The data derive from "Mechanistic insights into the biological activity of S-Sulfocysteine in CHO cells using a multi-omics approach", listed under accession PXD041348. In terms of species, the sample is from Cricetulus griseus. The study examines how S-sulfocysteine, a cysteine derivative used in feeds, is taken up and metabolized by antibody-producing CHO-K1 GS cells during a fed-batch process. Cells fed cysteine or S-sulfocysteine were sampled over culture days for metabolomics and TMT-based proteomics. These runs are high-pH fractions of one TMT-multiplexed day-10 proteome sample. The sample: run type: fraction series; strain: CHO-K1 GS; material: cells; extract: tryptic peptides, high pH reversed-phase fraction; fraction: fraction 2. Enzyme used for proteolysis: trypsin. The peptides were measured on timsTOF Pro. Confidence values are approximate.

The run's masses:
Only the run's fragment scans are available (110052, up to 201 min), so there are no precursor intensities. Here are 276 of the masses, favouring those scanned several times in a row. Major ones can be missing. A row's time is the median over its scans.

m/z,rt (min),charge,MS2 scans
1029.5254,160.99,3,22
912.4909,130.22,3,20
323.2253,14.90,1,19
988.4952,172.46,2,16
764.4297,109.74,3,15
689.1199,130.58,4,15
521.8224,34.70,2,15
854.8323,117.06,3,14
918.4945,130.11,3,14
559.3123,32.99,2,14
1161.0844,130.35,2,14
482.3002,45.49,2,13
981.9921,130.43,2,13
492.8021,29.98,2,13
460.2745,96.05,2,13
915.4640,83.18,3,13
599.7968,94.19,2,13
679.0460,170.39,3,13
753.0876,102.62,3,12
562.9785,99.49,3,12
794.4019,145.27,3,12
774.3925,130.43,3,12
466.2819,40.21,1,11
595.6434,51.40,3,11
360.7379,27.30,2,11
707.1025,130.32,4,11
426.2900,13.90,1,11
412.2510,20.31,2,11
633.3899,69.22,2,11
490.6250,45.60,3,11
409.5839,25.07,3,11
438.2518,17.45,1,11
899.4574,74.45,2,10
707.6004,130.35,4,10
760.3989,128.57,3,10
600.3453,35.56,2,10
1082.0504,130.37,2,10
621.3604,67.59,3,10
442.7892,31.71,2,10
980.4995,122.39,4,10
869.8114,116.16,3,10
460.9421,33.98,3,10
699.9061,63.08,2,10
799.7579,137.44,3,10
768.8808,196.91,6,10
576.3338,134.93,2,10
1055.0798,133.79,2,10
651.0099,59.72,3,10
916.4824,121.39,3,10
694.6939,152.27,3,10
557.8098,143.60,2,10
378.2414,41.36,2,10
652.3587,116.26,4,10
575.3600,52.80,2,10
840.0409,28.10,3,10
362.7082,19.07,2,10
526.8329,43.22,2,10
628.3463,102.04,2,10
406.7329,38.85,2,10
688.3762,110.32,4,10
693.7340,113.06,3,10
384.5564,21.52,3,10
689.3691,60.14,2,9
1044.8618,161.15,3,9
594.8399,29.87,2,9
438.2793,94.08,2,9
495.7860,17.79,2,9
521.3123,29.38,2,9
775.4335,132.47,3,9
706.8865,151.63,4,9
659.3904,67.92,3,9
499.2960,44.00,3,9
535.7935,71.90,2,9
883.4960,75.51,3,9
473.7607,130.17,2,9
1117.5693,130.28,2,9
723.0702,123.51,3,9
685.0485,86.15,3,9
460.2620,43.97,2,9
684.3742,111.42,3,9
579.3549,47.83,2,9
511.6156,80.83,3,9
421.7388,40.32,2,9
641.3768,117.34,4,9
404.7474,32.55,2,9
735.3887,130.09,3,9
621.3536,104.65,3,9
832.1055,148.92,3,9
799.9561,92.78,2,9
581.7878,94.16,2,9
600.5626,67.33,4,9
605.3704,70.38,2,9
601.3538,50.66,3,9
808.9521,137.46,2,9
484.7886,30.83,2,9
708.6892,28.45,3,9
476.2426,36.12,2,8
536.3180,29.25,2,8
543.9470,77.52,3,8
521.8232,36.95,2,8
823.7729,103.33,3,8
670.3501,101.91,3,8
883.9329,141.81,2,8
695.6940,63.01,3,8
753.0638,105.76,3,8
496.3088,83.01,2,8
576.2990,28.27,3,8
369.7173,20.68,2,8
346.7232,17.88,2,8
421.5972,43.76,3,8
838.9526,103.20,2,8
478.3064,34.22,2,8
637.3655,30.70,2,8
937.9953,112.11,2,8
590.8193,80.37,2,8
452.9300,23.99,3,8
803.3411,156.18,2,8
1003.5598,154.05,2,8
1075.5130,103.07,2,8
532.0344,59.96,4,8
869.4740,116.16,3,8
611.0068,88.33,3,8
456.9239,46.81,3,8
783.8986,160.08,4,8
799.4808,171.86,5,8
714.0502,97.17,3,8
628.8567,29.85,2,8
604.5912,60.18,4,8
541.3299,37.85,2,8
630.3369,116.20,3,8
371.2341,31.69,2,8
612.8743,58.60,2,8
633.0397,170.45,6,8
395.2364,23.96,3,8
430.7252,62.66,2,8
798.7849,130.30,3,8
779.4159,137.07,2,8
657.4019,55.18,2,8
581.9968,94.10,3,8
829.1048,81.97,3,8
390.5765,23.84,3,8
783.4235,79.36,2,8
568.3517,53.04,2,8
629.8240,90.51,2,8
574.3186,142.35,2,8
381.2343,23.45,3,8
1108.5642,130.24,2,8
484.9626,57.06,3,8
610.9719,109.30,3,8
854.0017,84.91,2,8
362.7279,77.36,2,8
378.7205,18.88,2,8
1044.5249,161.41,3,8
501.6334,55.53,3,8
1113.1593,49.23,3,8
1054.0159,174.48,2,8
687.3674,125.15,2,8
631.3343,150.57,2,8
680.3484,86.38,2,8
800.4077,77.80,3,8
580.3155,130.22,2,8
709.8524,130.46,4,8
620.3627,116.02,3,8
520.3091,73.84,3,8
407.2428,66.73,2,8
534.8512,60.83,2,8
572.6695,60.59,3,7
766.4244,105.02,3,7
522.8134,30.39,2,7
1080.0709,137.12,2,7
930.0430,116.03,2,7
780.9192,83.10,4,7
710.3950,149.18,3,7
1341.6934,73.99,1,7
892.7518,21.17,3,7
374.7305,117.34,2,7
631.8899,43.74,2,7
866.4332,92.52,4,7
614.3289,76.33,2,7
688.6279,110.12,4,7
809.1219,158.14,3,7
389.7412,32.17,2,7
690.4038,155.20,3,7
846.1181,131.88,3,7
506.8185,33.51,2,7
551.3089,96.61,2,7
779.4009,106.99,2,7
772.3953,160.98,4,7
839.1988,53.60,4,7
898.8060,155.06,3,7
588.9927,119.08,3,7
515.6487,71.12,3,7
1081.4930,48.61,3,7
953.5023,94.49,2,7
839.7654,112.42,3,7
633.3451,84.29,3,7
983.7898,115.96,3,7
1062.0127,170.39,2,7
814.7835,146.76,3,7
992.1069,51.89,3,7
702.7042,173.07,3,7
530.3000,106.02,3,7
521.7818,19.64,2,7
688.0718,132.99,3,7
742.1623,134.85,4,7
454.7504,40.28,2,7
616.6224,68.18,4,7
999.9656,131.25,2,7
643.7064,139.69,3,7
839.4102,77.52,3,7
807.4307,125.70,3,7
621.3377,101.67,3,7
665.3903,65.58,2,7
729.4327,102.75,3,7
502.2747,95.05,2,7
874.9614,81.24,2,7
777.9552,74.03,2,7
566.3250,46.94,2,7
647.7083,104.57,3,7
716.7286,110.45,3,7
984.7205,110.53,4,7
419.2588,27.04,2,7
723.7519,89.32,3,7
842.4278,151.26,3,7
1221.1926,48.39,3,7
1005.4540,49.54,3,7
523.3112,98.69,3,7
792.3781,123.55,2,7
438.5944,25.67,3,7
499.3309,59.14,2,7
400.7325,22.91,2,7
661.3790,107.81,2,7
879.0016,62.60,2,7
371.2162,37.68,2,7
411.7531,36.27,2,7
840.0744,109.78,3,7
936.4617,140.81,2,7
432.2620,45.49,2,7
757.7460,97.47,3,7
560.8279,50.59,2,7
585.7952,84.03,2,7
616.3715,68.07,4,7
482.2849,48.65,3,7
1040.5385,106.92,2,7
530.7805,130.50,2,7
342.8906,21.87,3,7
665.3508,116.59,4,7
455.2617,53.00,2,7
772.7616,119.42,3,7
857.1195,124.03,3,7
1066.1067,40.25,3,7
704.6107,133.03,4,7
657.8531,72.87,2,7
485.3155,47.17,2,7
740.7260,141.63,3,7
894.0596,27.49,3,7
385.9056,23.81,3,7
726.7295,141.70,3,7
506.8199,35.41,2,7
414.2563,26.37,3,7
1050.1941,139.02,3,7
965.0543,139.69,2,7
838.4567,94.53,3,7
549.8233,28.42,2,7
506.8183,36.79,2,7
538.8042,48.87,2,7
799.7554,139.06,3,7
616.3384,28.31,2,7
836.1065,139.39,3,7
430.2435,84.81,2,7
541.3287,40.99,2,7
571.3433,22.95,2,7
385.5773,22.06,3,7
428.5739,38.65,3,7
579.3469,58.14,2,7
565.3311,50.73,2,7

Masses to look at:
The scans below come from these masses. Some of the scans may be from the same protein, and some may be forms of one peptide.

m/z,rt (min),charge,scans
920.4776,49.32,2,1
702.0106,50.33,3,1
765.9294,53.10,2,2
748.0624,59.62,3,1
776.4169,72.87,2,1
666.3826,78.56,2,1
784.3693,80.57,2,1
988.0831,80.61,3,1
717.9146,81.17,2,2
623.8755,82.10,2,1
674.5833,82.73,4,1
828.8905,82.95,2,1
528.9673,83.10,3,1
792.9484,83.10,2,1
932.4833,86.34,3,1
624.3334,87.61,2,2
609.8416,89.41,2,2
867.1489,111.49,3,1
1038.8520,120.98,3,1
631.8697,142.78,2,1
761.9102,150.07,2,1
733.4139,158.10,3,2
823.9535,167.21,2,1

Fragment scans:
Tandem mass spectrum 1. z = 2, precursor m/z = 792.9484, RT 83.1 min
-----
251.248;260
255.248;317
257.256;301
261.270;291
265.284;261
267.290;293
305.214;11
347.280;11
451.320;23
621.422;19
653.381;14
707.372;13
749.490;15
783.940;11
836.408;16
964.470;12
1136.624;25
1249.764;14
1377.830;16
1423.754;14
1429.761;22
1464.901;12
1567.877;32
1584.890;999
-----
What it could be:
  [TMTpro]-C[Carbamidomethyl]LEEQGLK[TMTpro], strong, 90%
Protein: CTP synthase (Ctps1, A0A9J7F9Z8)
Marked peaks: 305.21 (whole tag), 451.32 (y1), 621.42 (y3), 707.37 (b3), 749.49 (y4), 783.94 (parent-H2O++), 836.41 (b4), 964.47 (b5), 1584.89 (parent)

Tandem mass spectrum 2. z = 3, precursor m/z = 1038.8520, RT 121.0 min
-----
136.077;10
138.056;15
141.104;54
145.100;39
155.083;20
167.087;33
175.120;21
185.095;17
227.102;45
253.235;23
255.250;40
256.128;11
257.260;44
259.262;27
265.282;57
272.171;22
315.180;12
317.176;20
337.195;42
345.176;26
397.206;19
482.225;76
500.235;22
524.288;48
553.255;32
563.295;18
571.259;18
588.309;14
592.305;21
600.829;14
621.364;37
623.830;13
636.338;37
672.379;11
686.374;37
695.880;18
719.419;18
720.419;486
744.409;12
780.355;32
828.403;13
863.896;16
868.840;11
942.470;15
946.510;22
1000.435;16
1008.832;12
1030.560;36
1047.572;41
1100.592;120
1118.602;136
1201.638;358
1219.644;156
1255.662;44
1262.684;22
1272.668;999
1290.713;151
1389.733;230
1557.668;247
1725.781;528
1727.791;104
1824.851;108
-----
What it could be:
  [TMTpro]-AASSVPETATAVPAPSASSWDTYYQPR, strong, 90%
Protein: Phosphatidylserine lipase ABHD16A (A0A8C2M5Z4)
Marked peaks: 136.08 (Y immonium), 175.12 (y1), 227.10 (internal PE), 256.13 (internal APS), 272.17 (y2), 345.18 (internal ASSV), 500.24 (internal PETAT), 563.30 (y4), 621.36 (b4), 720.42 (b5), 946.51 (b7), 1047.57 (b8), 1100.59 (b9-H2O), 1118.60 (b9), 1201.64 (b10-H2O), 1219.64 (b10), 1272.67 (b11-H2O), 1389.73 (b12), 1557.67 (y13), 1725.78 (y15), 1824.85 (y16)

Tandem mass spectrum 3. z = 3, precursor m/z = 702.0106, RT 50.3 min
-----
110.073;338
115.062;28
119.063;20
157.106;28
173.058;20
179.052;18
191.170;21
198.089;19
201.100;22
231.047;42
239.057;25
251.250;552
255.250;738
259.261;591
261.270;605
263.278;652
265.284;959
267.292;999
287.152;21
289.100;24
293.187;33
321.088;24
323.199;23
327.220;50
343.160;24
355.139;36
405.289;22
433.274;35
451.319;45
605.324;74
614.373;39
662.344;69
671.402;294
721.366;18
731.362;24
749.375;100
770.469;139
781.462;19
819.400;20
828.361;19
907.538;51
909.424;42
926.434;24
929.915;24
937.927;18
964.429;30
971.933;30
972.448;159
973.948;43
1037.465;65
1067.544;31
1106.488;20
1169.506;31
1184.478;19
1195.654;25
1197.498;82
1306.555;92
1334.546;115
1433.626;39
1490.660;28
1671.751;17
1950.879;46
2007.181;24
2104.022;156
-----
What it could be:
  [TMTpro]-QGDGSC[Carbamidomethyl]QC[Carbamidomethyl]HVGYK[TMTpro], very strong, 99%
Protein: Protein disulfide isomerase CRELD2 (CRELD2, Q60438)
Marked peaks: 110.07 (H immonium), 433.27 (b1), 451.32 (y1), 605.32 (b3), 614.37 (y2), 662.34 (b4), 671.40 (y3), 731.36 (b5-H2O), 749.38 (b5), 770.47 (y4), 907.54 (y5), 1037.47 (b7), 1067.54 (y6), 1169.51 (a8), 1197.50 (b8), 1306.56 (a9), 1334.55 (b9), 1433.63 (b10), 1490.66 (b11), 1671.75 (y12), 2104.02 (parent)

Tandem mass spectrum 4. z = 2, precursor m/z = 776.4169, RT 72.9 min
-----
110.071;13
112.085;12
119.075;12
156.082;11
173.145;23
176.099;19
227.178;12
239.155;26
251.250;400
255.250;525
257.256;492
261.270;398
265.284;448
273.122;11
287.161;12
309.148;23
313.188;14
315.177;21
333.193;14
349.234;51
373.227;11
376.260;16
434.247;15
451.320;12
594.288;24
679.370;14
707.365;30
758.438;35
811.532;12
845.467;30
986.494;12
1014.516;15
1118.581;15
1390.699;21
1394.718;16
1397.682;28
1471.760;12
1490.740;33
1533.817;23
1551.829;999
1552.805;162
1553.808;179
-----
What it could be:
  [TMTpro]-EC[Carbamidomethyl]ISGYSK[TMTpro], strong, 90%
Protein: Protein disulfide isomerase CRELD2 (CRELD2, Q60438)
Marked peaks: 451.32 (y1), 594.29 (b2), 679.37 (a3), 707.37 (b3), 758.44 (y4), 845.47 (y5), 1118.58 (y7), 1551.83 (parent)

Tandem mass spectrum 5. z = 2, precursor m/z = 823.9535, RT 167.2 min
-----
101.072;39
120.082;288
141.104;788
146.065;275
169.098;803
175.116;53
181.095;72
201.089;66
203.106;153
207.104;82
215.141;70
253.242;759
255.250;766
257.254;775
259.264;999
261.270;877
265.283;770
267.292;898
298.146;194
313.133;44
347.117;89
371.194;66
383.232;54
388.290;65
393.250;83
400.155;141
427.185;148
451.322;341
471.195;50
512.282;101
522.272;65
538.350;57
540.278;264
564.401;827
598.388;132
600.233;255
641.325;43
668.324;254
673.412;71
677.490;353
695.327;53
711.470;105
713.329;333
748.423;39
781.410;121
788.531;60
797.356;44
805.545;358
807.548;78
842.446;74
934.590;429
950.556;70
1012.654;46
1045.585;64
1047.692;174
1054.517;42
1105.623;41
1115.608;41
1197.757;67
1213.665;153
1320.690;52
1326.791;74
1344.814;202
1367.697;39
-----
What it could be:
  [Acetyl]-MEPAELEQILK[TMTpro], very strong, 99%
Protein: Importin-4 isoform X1 (Ipo4, A0A9J7HGI5)
Marked peaks: 101.07 (Q immonium), 146.07 (a1), 371.19 (internal LEQ), 400.16 (b3), 427.19 (internal EPAE), 451.32 (y1), 471.20 (b4), 564.40 (y2), 600.23 (b5), 668.32 (internal PAELEQ), 677.49 (y3), 713.33 (b6), 788.53 (y4-NH3), 805.55 (y4), 934.59 (y5), 1047.69 (y6), 1326.79 (y9-H2O), 1344.81 (y9)

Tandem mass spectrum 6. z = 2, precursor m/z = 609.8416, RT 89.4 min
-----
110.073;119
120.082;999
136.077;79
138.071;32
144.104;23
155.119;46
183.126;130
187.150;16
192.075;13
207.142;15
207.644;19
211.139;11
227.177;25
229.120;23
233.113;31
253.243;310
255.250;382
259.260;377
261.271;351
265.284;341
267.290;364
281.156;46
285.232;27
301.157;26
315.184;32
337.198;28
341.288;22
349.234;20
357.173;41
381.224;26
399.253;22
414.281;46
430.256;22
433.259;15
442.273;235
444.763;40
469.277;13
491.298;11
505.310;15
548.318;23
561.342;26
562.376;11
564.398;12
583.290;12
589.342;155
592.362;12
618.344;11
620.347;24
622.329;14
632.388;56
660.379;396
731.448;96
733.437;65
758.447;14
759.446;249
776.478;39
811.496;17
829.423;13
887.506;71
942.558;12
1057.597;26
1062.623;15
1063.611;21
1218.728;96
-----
What it could be:
  [TMTpro]-HFAVQVVD, very strong, 98%
Protein: Importin-4 isoform X1 (Ipo4, A0A9J7HGI5)
Marked peaks: 110.07 (H immonium), 120.08 (F immonium), 233.11 (y2), 414.28 (a1), 442.27 (b1), 561.34 (a2), 589.34 (b2), 632.39 (a3), 660.38 (b3), 731.45 (a4), 759.45 (b4), 887.51 (b5)

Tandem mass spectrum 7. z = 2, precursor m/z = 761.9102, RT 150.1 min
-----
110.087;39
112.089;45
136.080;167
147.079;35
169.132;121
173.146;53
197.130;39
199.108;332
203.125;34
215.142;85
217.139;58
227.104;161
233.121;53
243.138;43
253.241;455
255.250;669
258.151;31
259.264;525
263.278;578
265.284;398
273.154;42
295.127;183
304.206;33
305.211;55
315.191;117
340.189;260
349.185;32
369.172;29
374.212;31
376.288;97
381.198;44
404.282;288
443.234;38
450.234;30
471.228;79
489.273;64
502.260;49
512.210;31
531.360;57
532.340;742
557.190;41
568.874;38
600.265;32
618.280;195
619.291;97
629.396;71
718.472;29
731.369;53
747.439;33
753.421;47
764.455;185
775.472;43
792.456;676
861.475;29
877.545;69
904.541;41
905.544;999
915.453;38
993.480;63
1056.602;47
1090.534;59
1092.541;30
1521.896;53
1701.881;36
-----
What it could be:
  [TMTpro]-VQPYIPELME, strong, 95%
Protein: Importin-4 isoform X1 (Ipo4, A0A9J7HGI5)
Marked peaks: 340.19 (internal IPE), 376.29 (a1), 404.28 (b1), 471.23 (internal PELM), 532.34 (b2), 600.27 (y5-H2O), 618.28 (y5), 629.40 (b3), 731.37 (y6), 792.46 (b4), 877.55 (a5), 905.54 (b5)

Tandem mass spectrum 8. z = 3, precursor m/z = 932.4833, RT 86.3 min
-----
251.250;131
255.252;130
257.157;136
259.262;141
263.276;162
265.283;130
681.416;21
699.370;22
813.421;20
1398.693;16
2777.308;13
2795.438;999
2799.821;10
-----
What it could be:
  [TMTpro]-QK[TMTpro]GEC[Carbamidomethyl]ADIDEC[Carbamidomethyl]SLETK[TMTpro], weak, 60%
Protein: Protein disulfide isomerase CRELD2 (CRELD2, Q60438), if the peptide is right
Marked peaks: 681.42 (y3), 699.37 (b7++), 813.42 (b9++), 1398.69 (y9), 2795.44 (parent)

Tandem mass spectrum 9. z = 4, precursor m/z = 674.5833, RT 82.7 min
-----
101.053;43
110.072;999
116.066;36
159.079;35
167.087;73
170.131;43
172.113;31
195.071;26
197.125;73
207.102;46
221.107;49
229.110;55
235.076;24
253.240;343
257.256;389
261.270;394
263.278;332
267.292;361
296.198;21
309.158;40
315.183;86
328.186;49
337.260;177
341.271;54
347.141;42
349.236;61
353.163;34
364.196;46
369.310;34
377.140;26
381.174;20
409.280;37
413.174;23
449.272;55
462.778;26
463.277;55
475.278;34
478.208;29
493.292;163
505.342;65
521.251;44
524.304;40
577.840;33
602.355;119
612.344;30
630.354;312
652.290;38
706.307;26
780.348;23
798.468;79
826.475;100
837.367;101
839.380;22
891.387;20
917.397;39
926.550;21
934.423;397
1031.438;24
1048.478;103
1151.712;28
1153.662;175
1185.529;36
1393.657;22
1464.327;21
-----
What it could be:
  [TMTpro]-TSHPVVIDMPEHNPGQMGGTMR, very strong, 99%
Protein: CTP synthase (Ctps1, A0A9J7F9Z8)
Marked peaks: 110.07 (H immonium), 296.20 (internal PVV), 328.19 (internal VID), 347.14 (internal MGGT), 409.28 (internal PVVI), 463.28 (b6++), 475.28 (b2-H2O), 478.21 (internal PEHN), 493.29 (b2), 521.25 (y5), 602.36 (a3), 612.34 (b3-H2O), 630.35 (b3), 652.29 (y6), 706.31 (y13++), 780.35 (y7), 826.48 (b5), 837.37 (y8), 917.40 (y9-NH3), 934.42 (y9), 1031.44 (y10-NH3), 1048.48 (y10), 1153.66 (b8), 1185.53 (y11)

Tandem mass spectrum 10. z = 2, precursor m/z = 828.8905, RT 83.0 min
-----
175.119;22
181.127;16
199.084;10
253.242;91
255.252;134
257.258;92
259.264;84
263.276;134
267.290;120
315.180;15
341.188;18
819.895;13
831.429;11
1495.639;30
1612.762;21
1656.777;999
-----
What it could be:
  [TMTpro]-GC[Carbamidomethyl]VEC[Carbamidomethyl]EVGWTR, weak, 60%
Protein: Protein disulfide isomerase CRELD2 (CRELD2, Q60438), if the peptide is right
Marked peaks: 175.12 (y1), 819.90 (parent-H2O++), 1656.78 (parent)

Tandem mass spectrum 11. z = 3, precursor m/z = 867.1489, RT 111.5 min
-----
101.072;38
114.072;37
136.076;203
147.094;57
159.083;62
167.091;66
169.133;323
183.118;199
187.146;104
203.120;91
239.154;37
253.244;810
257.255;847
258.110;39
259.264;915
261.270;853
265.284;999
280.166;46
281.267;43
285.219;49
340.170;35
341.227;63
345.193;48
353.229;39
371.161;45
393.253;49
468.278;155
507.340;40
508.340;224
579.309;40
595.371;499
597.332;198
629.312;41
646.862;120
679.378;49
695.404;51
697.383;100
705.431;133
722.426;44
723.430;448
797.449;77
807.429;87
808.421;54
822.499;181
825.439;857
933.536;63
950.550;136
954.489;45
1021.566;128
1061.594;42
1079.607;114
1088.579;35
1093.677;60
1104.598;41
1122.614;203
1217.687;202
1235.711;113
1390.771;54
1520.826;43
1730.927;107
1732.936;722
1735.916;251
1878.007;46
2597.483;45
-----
What it could be:
  [TMTpro]-YQTQPVTLGEVEQVQSGK[TMTpro], very strong, 99%
Protein: Supervillin (Svil, A0A8C2LUD8)
Marked peaks: 101.07 (Q immonium), 136.08 (Y immonium), 468.28 (b1), 508.34 (y2), 579.31 (b2-NH3), 595.37 (y3), 679.38 (b3-H2O), 697.38 (b3), 705.43 (y4-H2O), 723.43 (y4), 797.45 (a4), 807.43 (b4-H2O), 808.42 (b4-NH3), 822.50 (y5), 825.44 (b4), 933.54 (y6-NH3), 950.55 (y6), 1021.57 (b6), 1061.59 (y7-H2O), 1079.61 (y7), 1104.60 (b7-H2O), 1122.61 (b7), 1217.69 (b8-H2O), 1235.71 (b8), 1520.83 (b11)

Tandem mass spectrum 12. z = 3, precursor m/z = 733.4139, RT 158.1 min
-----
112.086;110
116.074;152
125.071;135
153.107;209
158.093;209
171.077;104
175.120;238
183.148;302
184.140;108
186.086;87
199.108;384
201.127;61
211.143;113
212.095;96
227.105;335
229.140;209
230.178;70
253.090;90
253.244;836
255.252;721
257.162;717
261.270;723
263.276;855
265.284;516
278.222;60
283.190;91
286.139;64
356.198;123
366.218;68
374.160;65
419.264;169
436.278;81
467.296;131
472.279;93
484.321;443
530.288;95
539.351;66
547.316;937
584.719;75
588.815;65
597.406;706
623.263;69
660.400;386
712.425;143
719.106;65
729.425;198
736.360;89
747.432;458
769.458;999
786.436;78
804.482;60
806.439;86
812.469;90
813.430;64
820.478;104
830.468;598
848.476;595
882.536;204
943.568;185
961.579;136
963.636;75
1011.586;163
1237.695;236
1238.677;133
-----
What it could be:
  [TMTpro]-NQLSTLPEELGDLPLVR, very strong, 99%
Protein: Leucine-rich repeat and calponin homology domain-containing protein 4 (Lrch4, A0A3L7HPC6)
Marked peaks: 112.09 (R-NH3 immonium), 158.09 (y1-NH3), 175.12 (y1), 183.15 (internal LP-CO), 199.11 (internal PE-CO), 211.14 (internal LP), 227.11 (internal PE), 257.16 (y2-NH3), 286.14 (internal LGD), 419.26 (b1), 467.30 (y4-NH3), 484.32 (y4), 530.29 (b2-NH3), 547.32 (b2), 597.41 (y5), 660.40 (b3), 712.43 (y6), 729.43 (b4-H2O), 747.43 (b4), 769.46 (y7), 830.47 (b5-H2O), 848.48 (b5), 882.54 (y8), 943.57 (b6-H2O), 961.58 (b6), 1011.59 (y9), 1237.70 (y11)

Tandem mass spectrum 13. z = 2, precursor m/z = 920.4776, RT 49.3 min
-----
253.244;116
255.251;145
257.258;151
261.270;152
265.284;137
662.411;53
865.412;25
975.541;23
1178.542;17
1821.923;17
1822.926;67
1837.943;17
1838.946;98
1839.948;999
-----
What it could be:
  [TMTpro]-AC[Carbamidomethyl]QSNPSEPNK[TMTpro], weak, 60%
Protein: Importin-4 isoform X1 (Ipo4, A0A9J7HGI5), if the peptide is right
Marked peaks: 662.41 (y3), 865.41 (b5), 975.54 (y6), 1178.54 (b8), 1839.95 (parent)

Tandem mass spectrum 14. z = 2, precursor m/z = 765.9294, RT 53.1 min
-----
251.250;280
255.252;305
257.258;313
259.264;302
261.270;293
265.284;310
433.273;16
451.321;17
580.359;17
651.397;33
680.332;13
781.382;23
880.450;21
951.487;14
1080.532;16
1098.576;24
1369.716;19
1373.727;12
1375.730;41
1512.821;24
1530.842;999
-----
What it could be:
  [TMTpro]-QSC[Carbamidomethyl]TVAEK[TMTpro], strong, 90%
Protein: Importin-4 isoform X1 (Ipo4, A0A9J7HGI5)
Marked peaks: 433.27 (b1), 451.32 (y1), 580.36 (y2), 651.40 (y3), 680.33 (b3), 781.38 (b4), 880.45 (b5), 951.49 (b6), 1080.53 (b7), 1098.58 (y7), 1530.84 (parent)

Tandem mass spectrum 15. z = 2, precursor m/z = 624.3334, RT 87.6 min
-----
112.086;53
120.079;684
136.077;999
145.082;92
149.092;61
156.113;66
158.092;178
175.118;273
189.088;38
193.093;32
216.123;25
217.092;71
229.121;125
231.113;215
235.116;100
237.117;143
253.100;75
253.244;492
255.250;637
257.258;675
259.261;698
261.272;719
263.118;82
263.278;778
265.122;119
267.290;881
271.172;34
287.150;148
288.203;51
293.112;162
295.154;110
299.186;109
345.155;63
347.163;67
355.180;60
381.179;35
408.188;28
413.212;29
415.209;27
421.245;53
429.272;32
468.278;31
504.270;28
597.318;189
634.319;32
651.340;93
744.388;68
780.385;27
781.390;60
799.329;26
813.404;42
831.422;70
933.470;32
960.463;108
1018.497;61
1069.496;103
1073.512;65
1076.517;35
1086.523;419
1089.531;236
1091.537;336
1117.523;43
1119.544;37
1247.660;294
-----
What it could be:
  [TMTpro]-YEFSEIR, very strong, 99%
Protein: Protein disulfide isomerase CRELD2 (CRELD2, Q60438)
Marked peaks: 112.09 (R-NH3 immonium), 120.08 (F immonium), 136.08 (Y immonium), 158.09 (y1-NH3), 175.12 (y1), 271.17 (y2-NH3), 288.20 (y2), 468.28 (b1), 504.27 (y4), 597.32 (b2), 634.32 (y5-NH3), 651.34 (y5), 744.39 (b3), 780.39 (y6), 813.40 (b4-H2O), 831.42 (b4), 960.46 (b5), 1247.66 (parent)

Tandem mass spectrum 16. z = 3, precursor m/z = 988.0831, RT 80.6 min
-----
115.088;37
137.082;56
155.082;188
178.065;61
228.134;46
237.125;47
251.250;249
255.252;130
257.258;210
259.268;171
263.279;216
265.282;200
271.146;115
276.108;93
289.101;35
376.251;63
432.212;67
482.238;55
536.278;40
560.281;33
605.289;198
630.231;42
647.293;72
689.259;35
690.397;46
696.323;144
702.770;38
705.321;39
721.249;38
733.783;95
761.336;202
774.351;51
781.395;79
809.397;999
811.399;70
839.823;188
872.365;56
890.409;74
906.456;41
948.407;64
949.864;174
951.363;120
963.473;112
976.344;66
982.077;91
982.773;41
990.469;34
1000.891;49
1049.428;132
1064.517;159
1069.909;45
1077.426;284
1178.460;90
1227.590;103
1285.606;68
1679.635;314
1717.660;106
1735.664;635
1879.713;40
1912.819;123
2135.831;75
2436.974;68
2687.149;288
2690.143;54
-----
What it could be:
  [TMTpro]-AC[Carbamidomethyl]C[Carbamidomethyl]LPGTYGPDC[Carbamidomethyl]QEC[Carbamidomethyl]QGGSQRPC[Carbamidomethyl], very strong, 99%
Protein: Protein disulfide isomerase CRELD2 (CRELD2, Q60438)
Marked peaks: 155.08 (internal PG), 376.25 (b1), 536.28 (b2), 647.29 (y5), 696.32 (b3), 733.78 (y12++), 761.34 (y7), 809.40 (b4), 839.82 (y14++), 872.37 (y8-NH3), 906.46 (b5), 949.86 (y16++), 963.47 (b6), 982.08 (parent-H2O+++), 1049.43 (y9), 1064.52 (b7), 1077.43 (y19++), 1178.46 (y10), 1227.59 (b8), 1717.66 (y15-H2O), 1735.66 (y15), 2135.83 (y19-H2O), 2687.15 (b21)

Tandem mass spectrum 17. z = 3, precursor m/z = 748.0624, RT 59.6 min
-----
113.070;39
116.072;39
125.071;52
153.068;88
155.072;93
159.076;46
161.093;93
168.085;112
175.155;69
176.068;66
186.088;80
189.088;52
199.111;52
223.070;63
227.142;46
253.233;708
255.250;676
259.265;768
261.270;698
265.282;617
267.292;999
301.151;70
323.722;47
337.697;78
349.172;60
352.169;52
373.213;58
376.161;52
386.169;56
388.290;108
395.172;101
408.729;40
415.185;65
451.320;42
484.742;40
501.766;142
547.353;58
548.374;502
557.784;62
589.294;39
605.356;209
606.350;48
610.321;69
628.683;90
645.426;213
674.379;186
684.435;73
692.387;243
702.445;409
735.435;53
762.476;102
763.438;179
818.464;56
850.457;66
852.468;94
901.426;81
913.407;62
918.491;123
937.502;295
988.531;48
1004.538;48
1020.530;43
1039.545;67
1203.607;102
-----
What it could be:
  [TMTpro]-ATGASASSTQATSN[Deamidated]GPPK[TMTpro], strong, 85%
Protein: Leucine-rich repeat and calponin homology domain-containing protein 4 (Lrch4, A0A3L7HPC6)
Marked peaks: 301.15 (internal TQA), 451.32 (y1), 548.37 (y2), 605.36 (b4), 645.43 (y3), 674.38 (b5-H2O), 684.44 (y4-H2O), 692.39 (b5), 702.45 (y4), 735.44 (a6), 763.44 (b6), 850.46 (b7), 937.50 (b8), 988.53 (y7-NH3), 1020.53 (b9-H2O)

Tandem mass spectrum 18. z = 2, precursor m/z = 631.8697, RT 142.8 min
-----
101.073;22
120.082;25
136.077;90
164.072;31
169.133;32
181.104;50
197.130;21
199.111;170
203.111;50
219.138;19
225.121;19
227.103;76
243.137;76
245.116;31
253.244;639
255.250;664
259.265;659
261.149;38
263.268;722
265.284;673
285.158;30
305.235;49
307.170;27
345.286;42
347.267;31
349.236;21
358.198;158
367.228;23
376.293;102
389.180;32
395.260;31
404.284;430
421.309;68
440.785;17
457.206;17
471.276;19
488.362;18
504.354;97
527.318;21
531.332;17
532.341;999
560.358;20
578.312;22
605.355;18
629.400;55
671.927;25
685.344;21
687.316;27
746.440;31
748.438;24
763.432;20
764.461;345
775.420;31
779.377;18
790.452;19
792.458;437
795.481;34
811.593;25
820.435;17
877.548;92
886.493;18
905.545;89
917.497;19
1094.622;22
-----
Compared with scan 7, this peptide measures about 260.08 Da lighter. Shared peaks include that scan's b1, b2, b3, b4 and b5. Moved by the same mass: that scan's y5 to 358.20 (y3 here), y6 to 471.28 (y4 here).
What it could be:
  [TMTpro]-VQPYIPEL, very strong, 98%
Protein: Importin-4 isoform X1 (Ipo4, A0A9J7HGI5)
Marked peaks: 136.08 (Y immonium), 243.14 (y2-H2O), 261.15 (y2), 358.20 (y3), 376.29 (a1), 389.18 (internal QPY), 404.28 (b1), 471.28 (y4), 504.35 (a2), 532.34 (b2), 629.40 (b3), 764.46 (a4), 775.42 (b4-NH3), 792.46 (b4), 877.55 (a5), 905.55 (b5)

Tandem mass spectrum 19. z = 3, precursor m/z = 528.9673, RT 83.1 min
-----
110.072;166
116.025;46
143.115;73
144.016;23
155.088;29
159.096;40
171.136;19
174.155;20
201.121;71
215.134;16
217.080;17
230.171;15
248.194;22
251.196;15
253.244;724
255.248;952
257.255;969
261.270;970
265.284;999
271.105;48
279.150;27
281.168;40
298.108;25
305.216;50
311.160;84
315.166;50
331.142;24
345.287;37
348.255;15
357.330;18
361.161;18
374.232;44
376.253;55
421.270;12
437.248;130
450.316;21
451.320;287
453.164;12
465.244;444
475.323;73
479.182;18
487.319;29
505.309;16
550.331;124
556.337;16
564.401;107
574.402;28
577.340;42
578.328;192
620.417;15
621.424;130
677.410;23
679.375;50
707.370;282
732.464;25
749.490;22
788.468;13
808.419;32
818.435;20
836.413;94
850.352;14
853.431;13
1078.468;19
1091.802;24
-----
Same neutral mass as scan 1, in a different charge state and at about the same time. The peaks in common include that scan's b3, b4, y1 and y3.
What it could be:
  [TMTpro]-C[Carbamidomethyl]LEEQGLK[TMTpro], very strong, 99%
Protein: CTP synthase (Ctps1, A0A9J7F9Z8)
Marked peaks: 305.22 (whole tag), 437.25 (a1), 451.32 (y1), 465.24 (b1), 550.33 (a2), 564.40 (y2), 578.33 (b2), 621.42 (y3), 679.38 (a3), 707.37 (b3), 808.42 (a4), 836.41 (b4)

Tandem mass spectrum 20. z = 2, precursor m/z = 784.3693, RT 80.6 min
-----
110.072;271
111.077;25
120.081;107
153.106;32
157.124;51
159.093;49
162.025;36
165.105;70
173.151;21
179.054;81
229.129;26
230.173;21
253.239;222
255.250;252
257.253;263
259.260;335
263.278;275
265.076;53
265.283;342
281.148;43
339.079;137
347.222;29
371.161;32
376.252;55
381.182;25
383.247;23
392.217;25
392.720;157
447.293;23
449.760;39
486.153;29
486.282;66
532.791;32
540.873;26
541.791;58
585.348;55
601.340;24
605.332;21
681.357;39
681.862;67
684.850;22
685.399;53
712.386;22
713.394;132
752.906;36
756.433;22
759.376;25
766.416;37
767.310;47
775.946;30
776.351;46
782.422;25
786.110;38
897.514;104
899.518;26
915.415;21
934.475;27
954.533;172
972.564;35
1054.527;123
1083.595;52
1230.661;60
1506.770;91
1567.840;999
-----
What it could be:
  [TMTpro]-AAHEALGQFC[Carbamidomethyl]C[Carbamidomethyl], very strong, 99%
Protein: Importin-4 isoform X1 (Ipo4, A0A9J7HGI5)
Marked peaks: 110.07 (H immonium), 111.08 (H immonium isotope), 120.08 (F immonium), 339.08 (y2), 376.25 (b1), 392.72 (b5++), 447.29 (b2), 486.15 (y3), 532.79 (b8-H2O++), 541.79 (b8++), 685.40 (a4), 713.39 (b4), 766.42 (b5-H2O), 897.51 (b6), 954.53 (b7)

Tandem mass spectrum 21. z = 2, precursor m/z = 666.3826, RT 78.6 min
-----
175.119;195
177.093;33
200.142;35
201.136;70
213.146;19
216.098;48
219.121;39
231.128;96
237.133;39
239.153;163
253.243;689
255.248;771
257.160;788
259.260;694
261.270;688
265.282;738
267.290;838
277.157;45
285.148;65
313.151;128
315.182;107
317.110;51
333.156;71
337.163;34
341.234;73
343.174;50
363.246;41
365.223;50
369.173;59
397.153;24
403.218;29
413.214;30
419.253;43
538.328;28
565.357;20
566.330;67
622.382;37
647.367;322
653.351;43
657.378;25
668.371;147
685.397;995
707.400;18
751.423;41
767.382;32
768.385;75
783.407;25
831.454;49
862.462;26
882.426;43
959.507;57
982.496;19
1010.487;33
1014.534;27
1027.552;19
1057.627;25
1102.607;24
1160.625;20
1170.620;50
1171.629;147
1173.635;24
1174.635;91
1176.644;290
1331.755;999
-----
What it could be:
  [TMTpro]-GLGDPSQVVR, strong, 90%
Protein: Importin-4 isoform X1 (Ipo4, A0A9J7HGI5)
Marked peaks: 175.12 (y1), 257.16 (y2-NH3), 313.15 (internal PSQ), 647.37 (b4), 657.38 (parent-H2O++), 668.37 (y6-NH3), 685.40 (y6), 783.41 (y7-NH3), 831.45 (b6), 959.51 (b7), 1331.76 (parent)

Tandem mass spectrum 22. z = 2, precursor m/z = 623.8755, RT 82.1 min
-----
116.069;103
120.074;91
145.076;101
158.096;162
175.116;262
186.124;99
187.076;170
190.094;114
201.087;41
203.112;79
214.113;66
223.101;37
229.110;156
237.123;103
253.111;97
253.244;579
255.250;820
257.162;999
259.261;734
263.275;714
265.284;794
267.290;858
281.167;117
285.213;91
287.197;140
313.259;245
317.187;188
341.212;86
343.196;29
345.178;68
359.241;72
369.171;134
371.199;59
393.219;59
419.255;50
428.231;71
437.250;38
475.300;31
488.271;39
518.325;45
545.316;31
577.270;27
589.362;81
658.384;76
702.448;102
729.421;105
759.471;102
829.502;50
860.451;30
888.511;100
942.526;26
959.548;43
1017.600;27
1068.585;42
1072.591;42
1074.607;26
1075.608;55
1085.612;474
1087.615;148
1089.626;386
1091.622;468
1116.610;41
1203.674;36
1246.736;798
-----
What it could be:
  [TMTpro]-NVALGEAIR, strong, 90%
Protein: Importin-4 isoform X1 (Ipo4, A0A9J7HGI5)
Marked peaks: 175.12 (y1), 359.24 (y3), 419.26 (b1), 518.33 (b2), 589.36 (b3), 658.38 (y6), 702.45 (b4), 729.42 (y7), 759.47 (b5), 888.51 (b6), 942.53 (b7-NH3), 959.55 (b7), 1246.74 (parent)

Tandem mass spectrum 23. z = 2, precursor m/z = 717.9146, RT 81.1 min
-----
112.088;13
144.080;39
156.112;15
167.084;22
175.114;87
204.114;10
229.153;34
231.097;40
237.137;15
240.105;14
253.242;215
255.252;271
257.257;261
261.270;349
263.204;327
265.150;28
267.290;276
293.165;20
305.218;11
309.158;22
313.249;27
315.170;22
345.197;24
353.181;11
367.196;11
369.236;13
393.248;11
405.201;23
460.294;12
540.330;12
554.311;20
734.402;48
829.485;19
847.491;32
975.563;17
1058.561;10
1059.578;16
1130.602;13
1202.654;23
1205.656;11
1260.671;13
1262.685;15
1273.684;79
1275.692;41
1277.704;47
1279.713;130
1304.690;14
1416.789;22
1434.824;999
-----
What it could be:
  [TMTpro]-ATEQLQTALR, strong, 90%
Protein: Importin-4 isoform X1 (Ipo4, A0A9J7HGI5)
Marked peaks: 112.09 (R-NH3 immonium), 460.29 (y4), 734.40 (b4), 829.49 (y7), 847.49 (b5), 1058.56 (b7-H2O), 1059.58 (y9), 1130.60 (b8-NH3), 1434.82 (parent)

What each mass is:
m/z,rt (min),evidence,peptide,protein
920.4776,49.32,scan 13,[TMTpro]-AC[Carbamidomethyl]QSNPSEPNK[TMTpro] (uncertain),"Ipo4, if the peptide is right"
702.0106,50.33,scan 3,[TMTpro]-QGDGSC[Carbamidomethyl]QC[Carbamidomethyl]HVGYK[TMTpro],CRELD2
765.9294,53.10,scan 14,[TMTpro]-QSC[Carbamidomethyl]TVAEK[TMTpro],Ipo4
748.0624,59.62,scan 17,[TMTpro]-ATGASASSTQATSN[Deamidated]GPPK[TMTpro],Lrch4
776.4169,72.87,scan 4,[TMTpro]-EC[Carbamidomethyl]ISGYSK[TMTpro],CRELD2
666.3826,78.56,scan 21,[TMTpro]-GLGDPSQVVR,Ipo4
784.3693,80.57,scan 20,[TMTpro]-AAHEALGQFC[Carbamidomethyl]C[Carbamidomethyl],Ipo4
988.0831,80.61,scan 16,[TMTpro]-AC[Carbamidomethyl]C[Carbamidomethyl]LPGTYGPDC[Carbamidomethyl]QEC[Carbamidomethyl]QGGSQRPC[Carbamidomethyl],CRELD2
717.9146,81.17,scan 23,[TMTpro]-ATEQLQTALR,Ipo4
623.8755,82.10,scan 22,[TMTpro]-NVALGEAIR,Ipo4
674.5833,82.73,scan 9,[TMTpro]-TSHPVVIDMPEHNPGQMGGTMR,Ctps1
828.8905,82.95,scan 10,[TMTpro]-GC[Carbamidomethyl]VEC[Carbamidomethyl]EVGWTR (uncertain),"CRELD2, if the peptide is right"
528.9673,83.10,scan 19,[TMTpro]-C[Carbamidomethyl]LEEQGLK[TMTpro],Ctps1
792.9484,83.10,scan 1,[TMTpro]-C[Carbamidomethyl]LEEQGLK[TMTpro],Ctps1
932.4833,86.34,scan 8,[TMTpro]-QK[TMTpro]GEC[Carbamidomethyl]ADIDEC[Carbamidomethyl]SLETK[TMTpro] (uncertain),"CRELD2, if the peptide is right"
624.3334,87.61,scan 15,[TMTpro]-YEFSEIR,CRELD2
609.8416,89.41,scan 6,[TMTpro]-HFAVQVVD,Ipo4
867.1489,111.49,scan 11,[TMTpro]-YQTQPVTLGEVEQVQSGK[TMTpro],Svil
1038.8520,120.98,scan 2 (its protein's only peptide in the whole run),[TMTpro]-AASSVPETATAVPAPSASSWDTYYQPR,Phosphatidylserine lipase ABHD16A (A0A8C2M5Z4) (rests on one peptide)
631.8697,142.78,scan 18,[TMTpro]-VQPYIPEL,Ipo4
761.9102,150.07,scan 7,[TMTpro]-VQPYIPELME,Ipo4
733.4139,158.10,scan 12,[TMTpro]-NQLSTLPEELGDLPLVR,Lrch4
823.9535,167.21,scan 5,[Acetyl]-MEPAELEQILK[TMTpro],Ipo4

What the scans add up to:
- Scans 1, 9 and 19: 2 peptides of CTP synthase (Ctps1, A0A9J7F9Z8). These scans cover residues 303-324 and 366-373 of its 466 residues.
- Scans 3, 4, 15 and 16: 4 peptides of Protein disulfide isomerase CRELD2 (CRELD2, Q60438). These scans cover residues 67-73, 125-147, 160-172 and 275-282 of its 348 residues. Scans 8 and 10 may belong here too.
- Scans 5, 6, 7, 14, 18, 20, 21, 22 and 23: 9 peptides of Importin-4 isoform X1 (Ipo4, A0A9J7HGI5). These scans cover residues 1-11, 24-33, 256-264, 331-338, 402-411, 473-482, 716-726 and 868-875 of its 1114 residues. Scan 13 may belong here too.
- Scans 12 and 17: 2 peptides of Leucine-rich repeat and calponin homology domain-containing protein 4 (Lrch4, A0A3L7HPC6). These scans cover residues 192-208 and 441-458 of its 682 residues.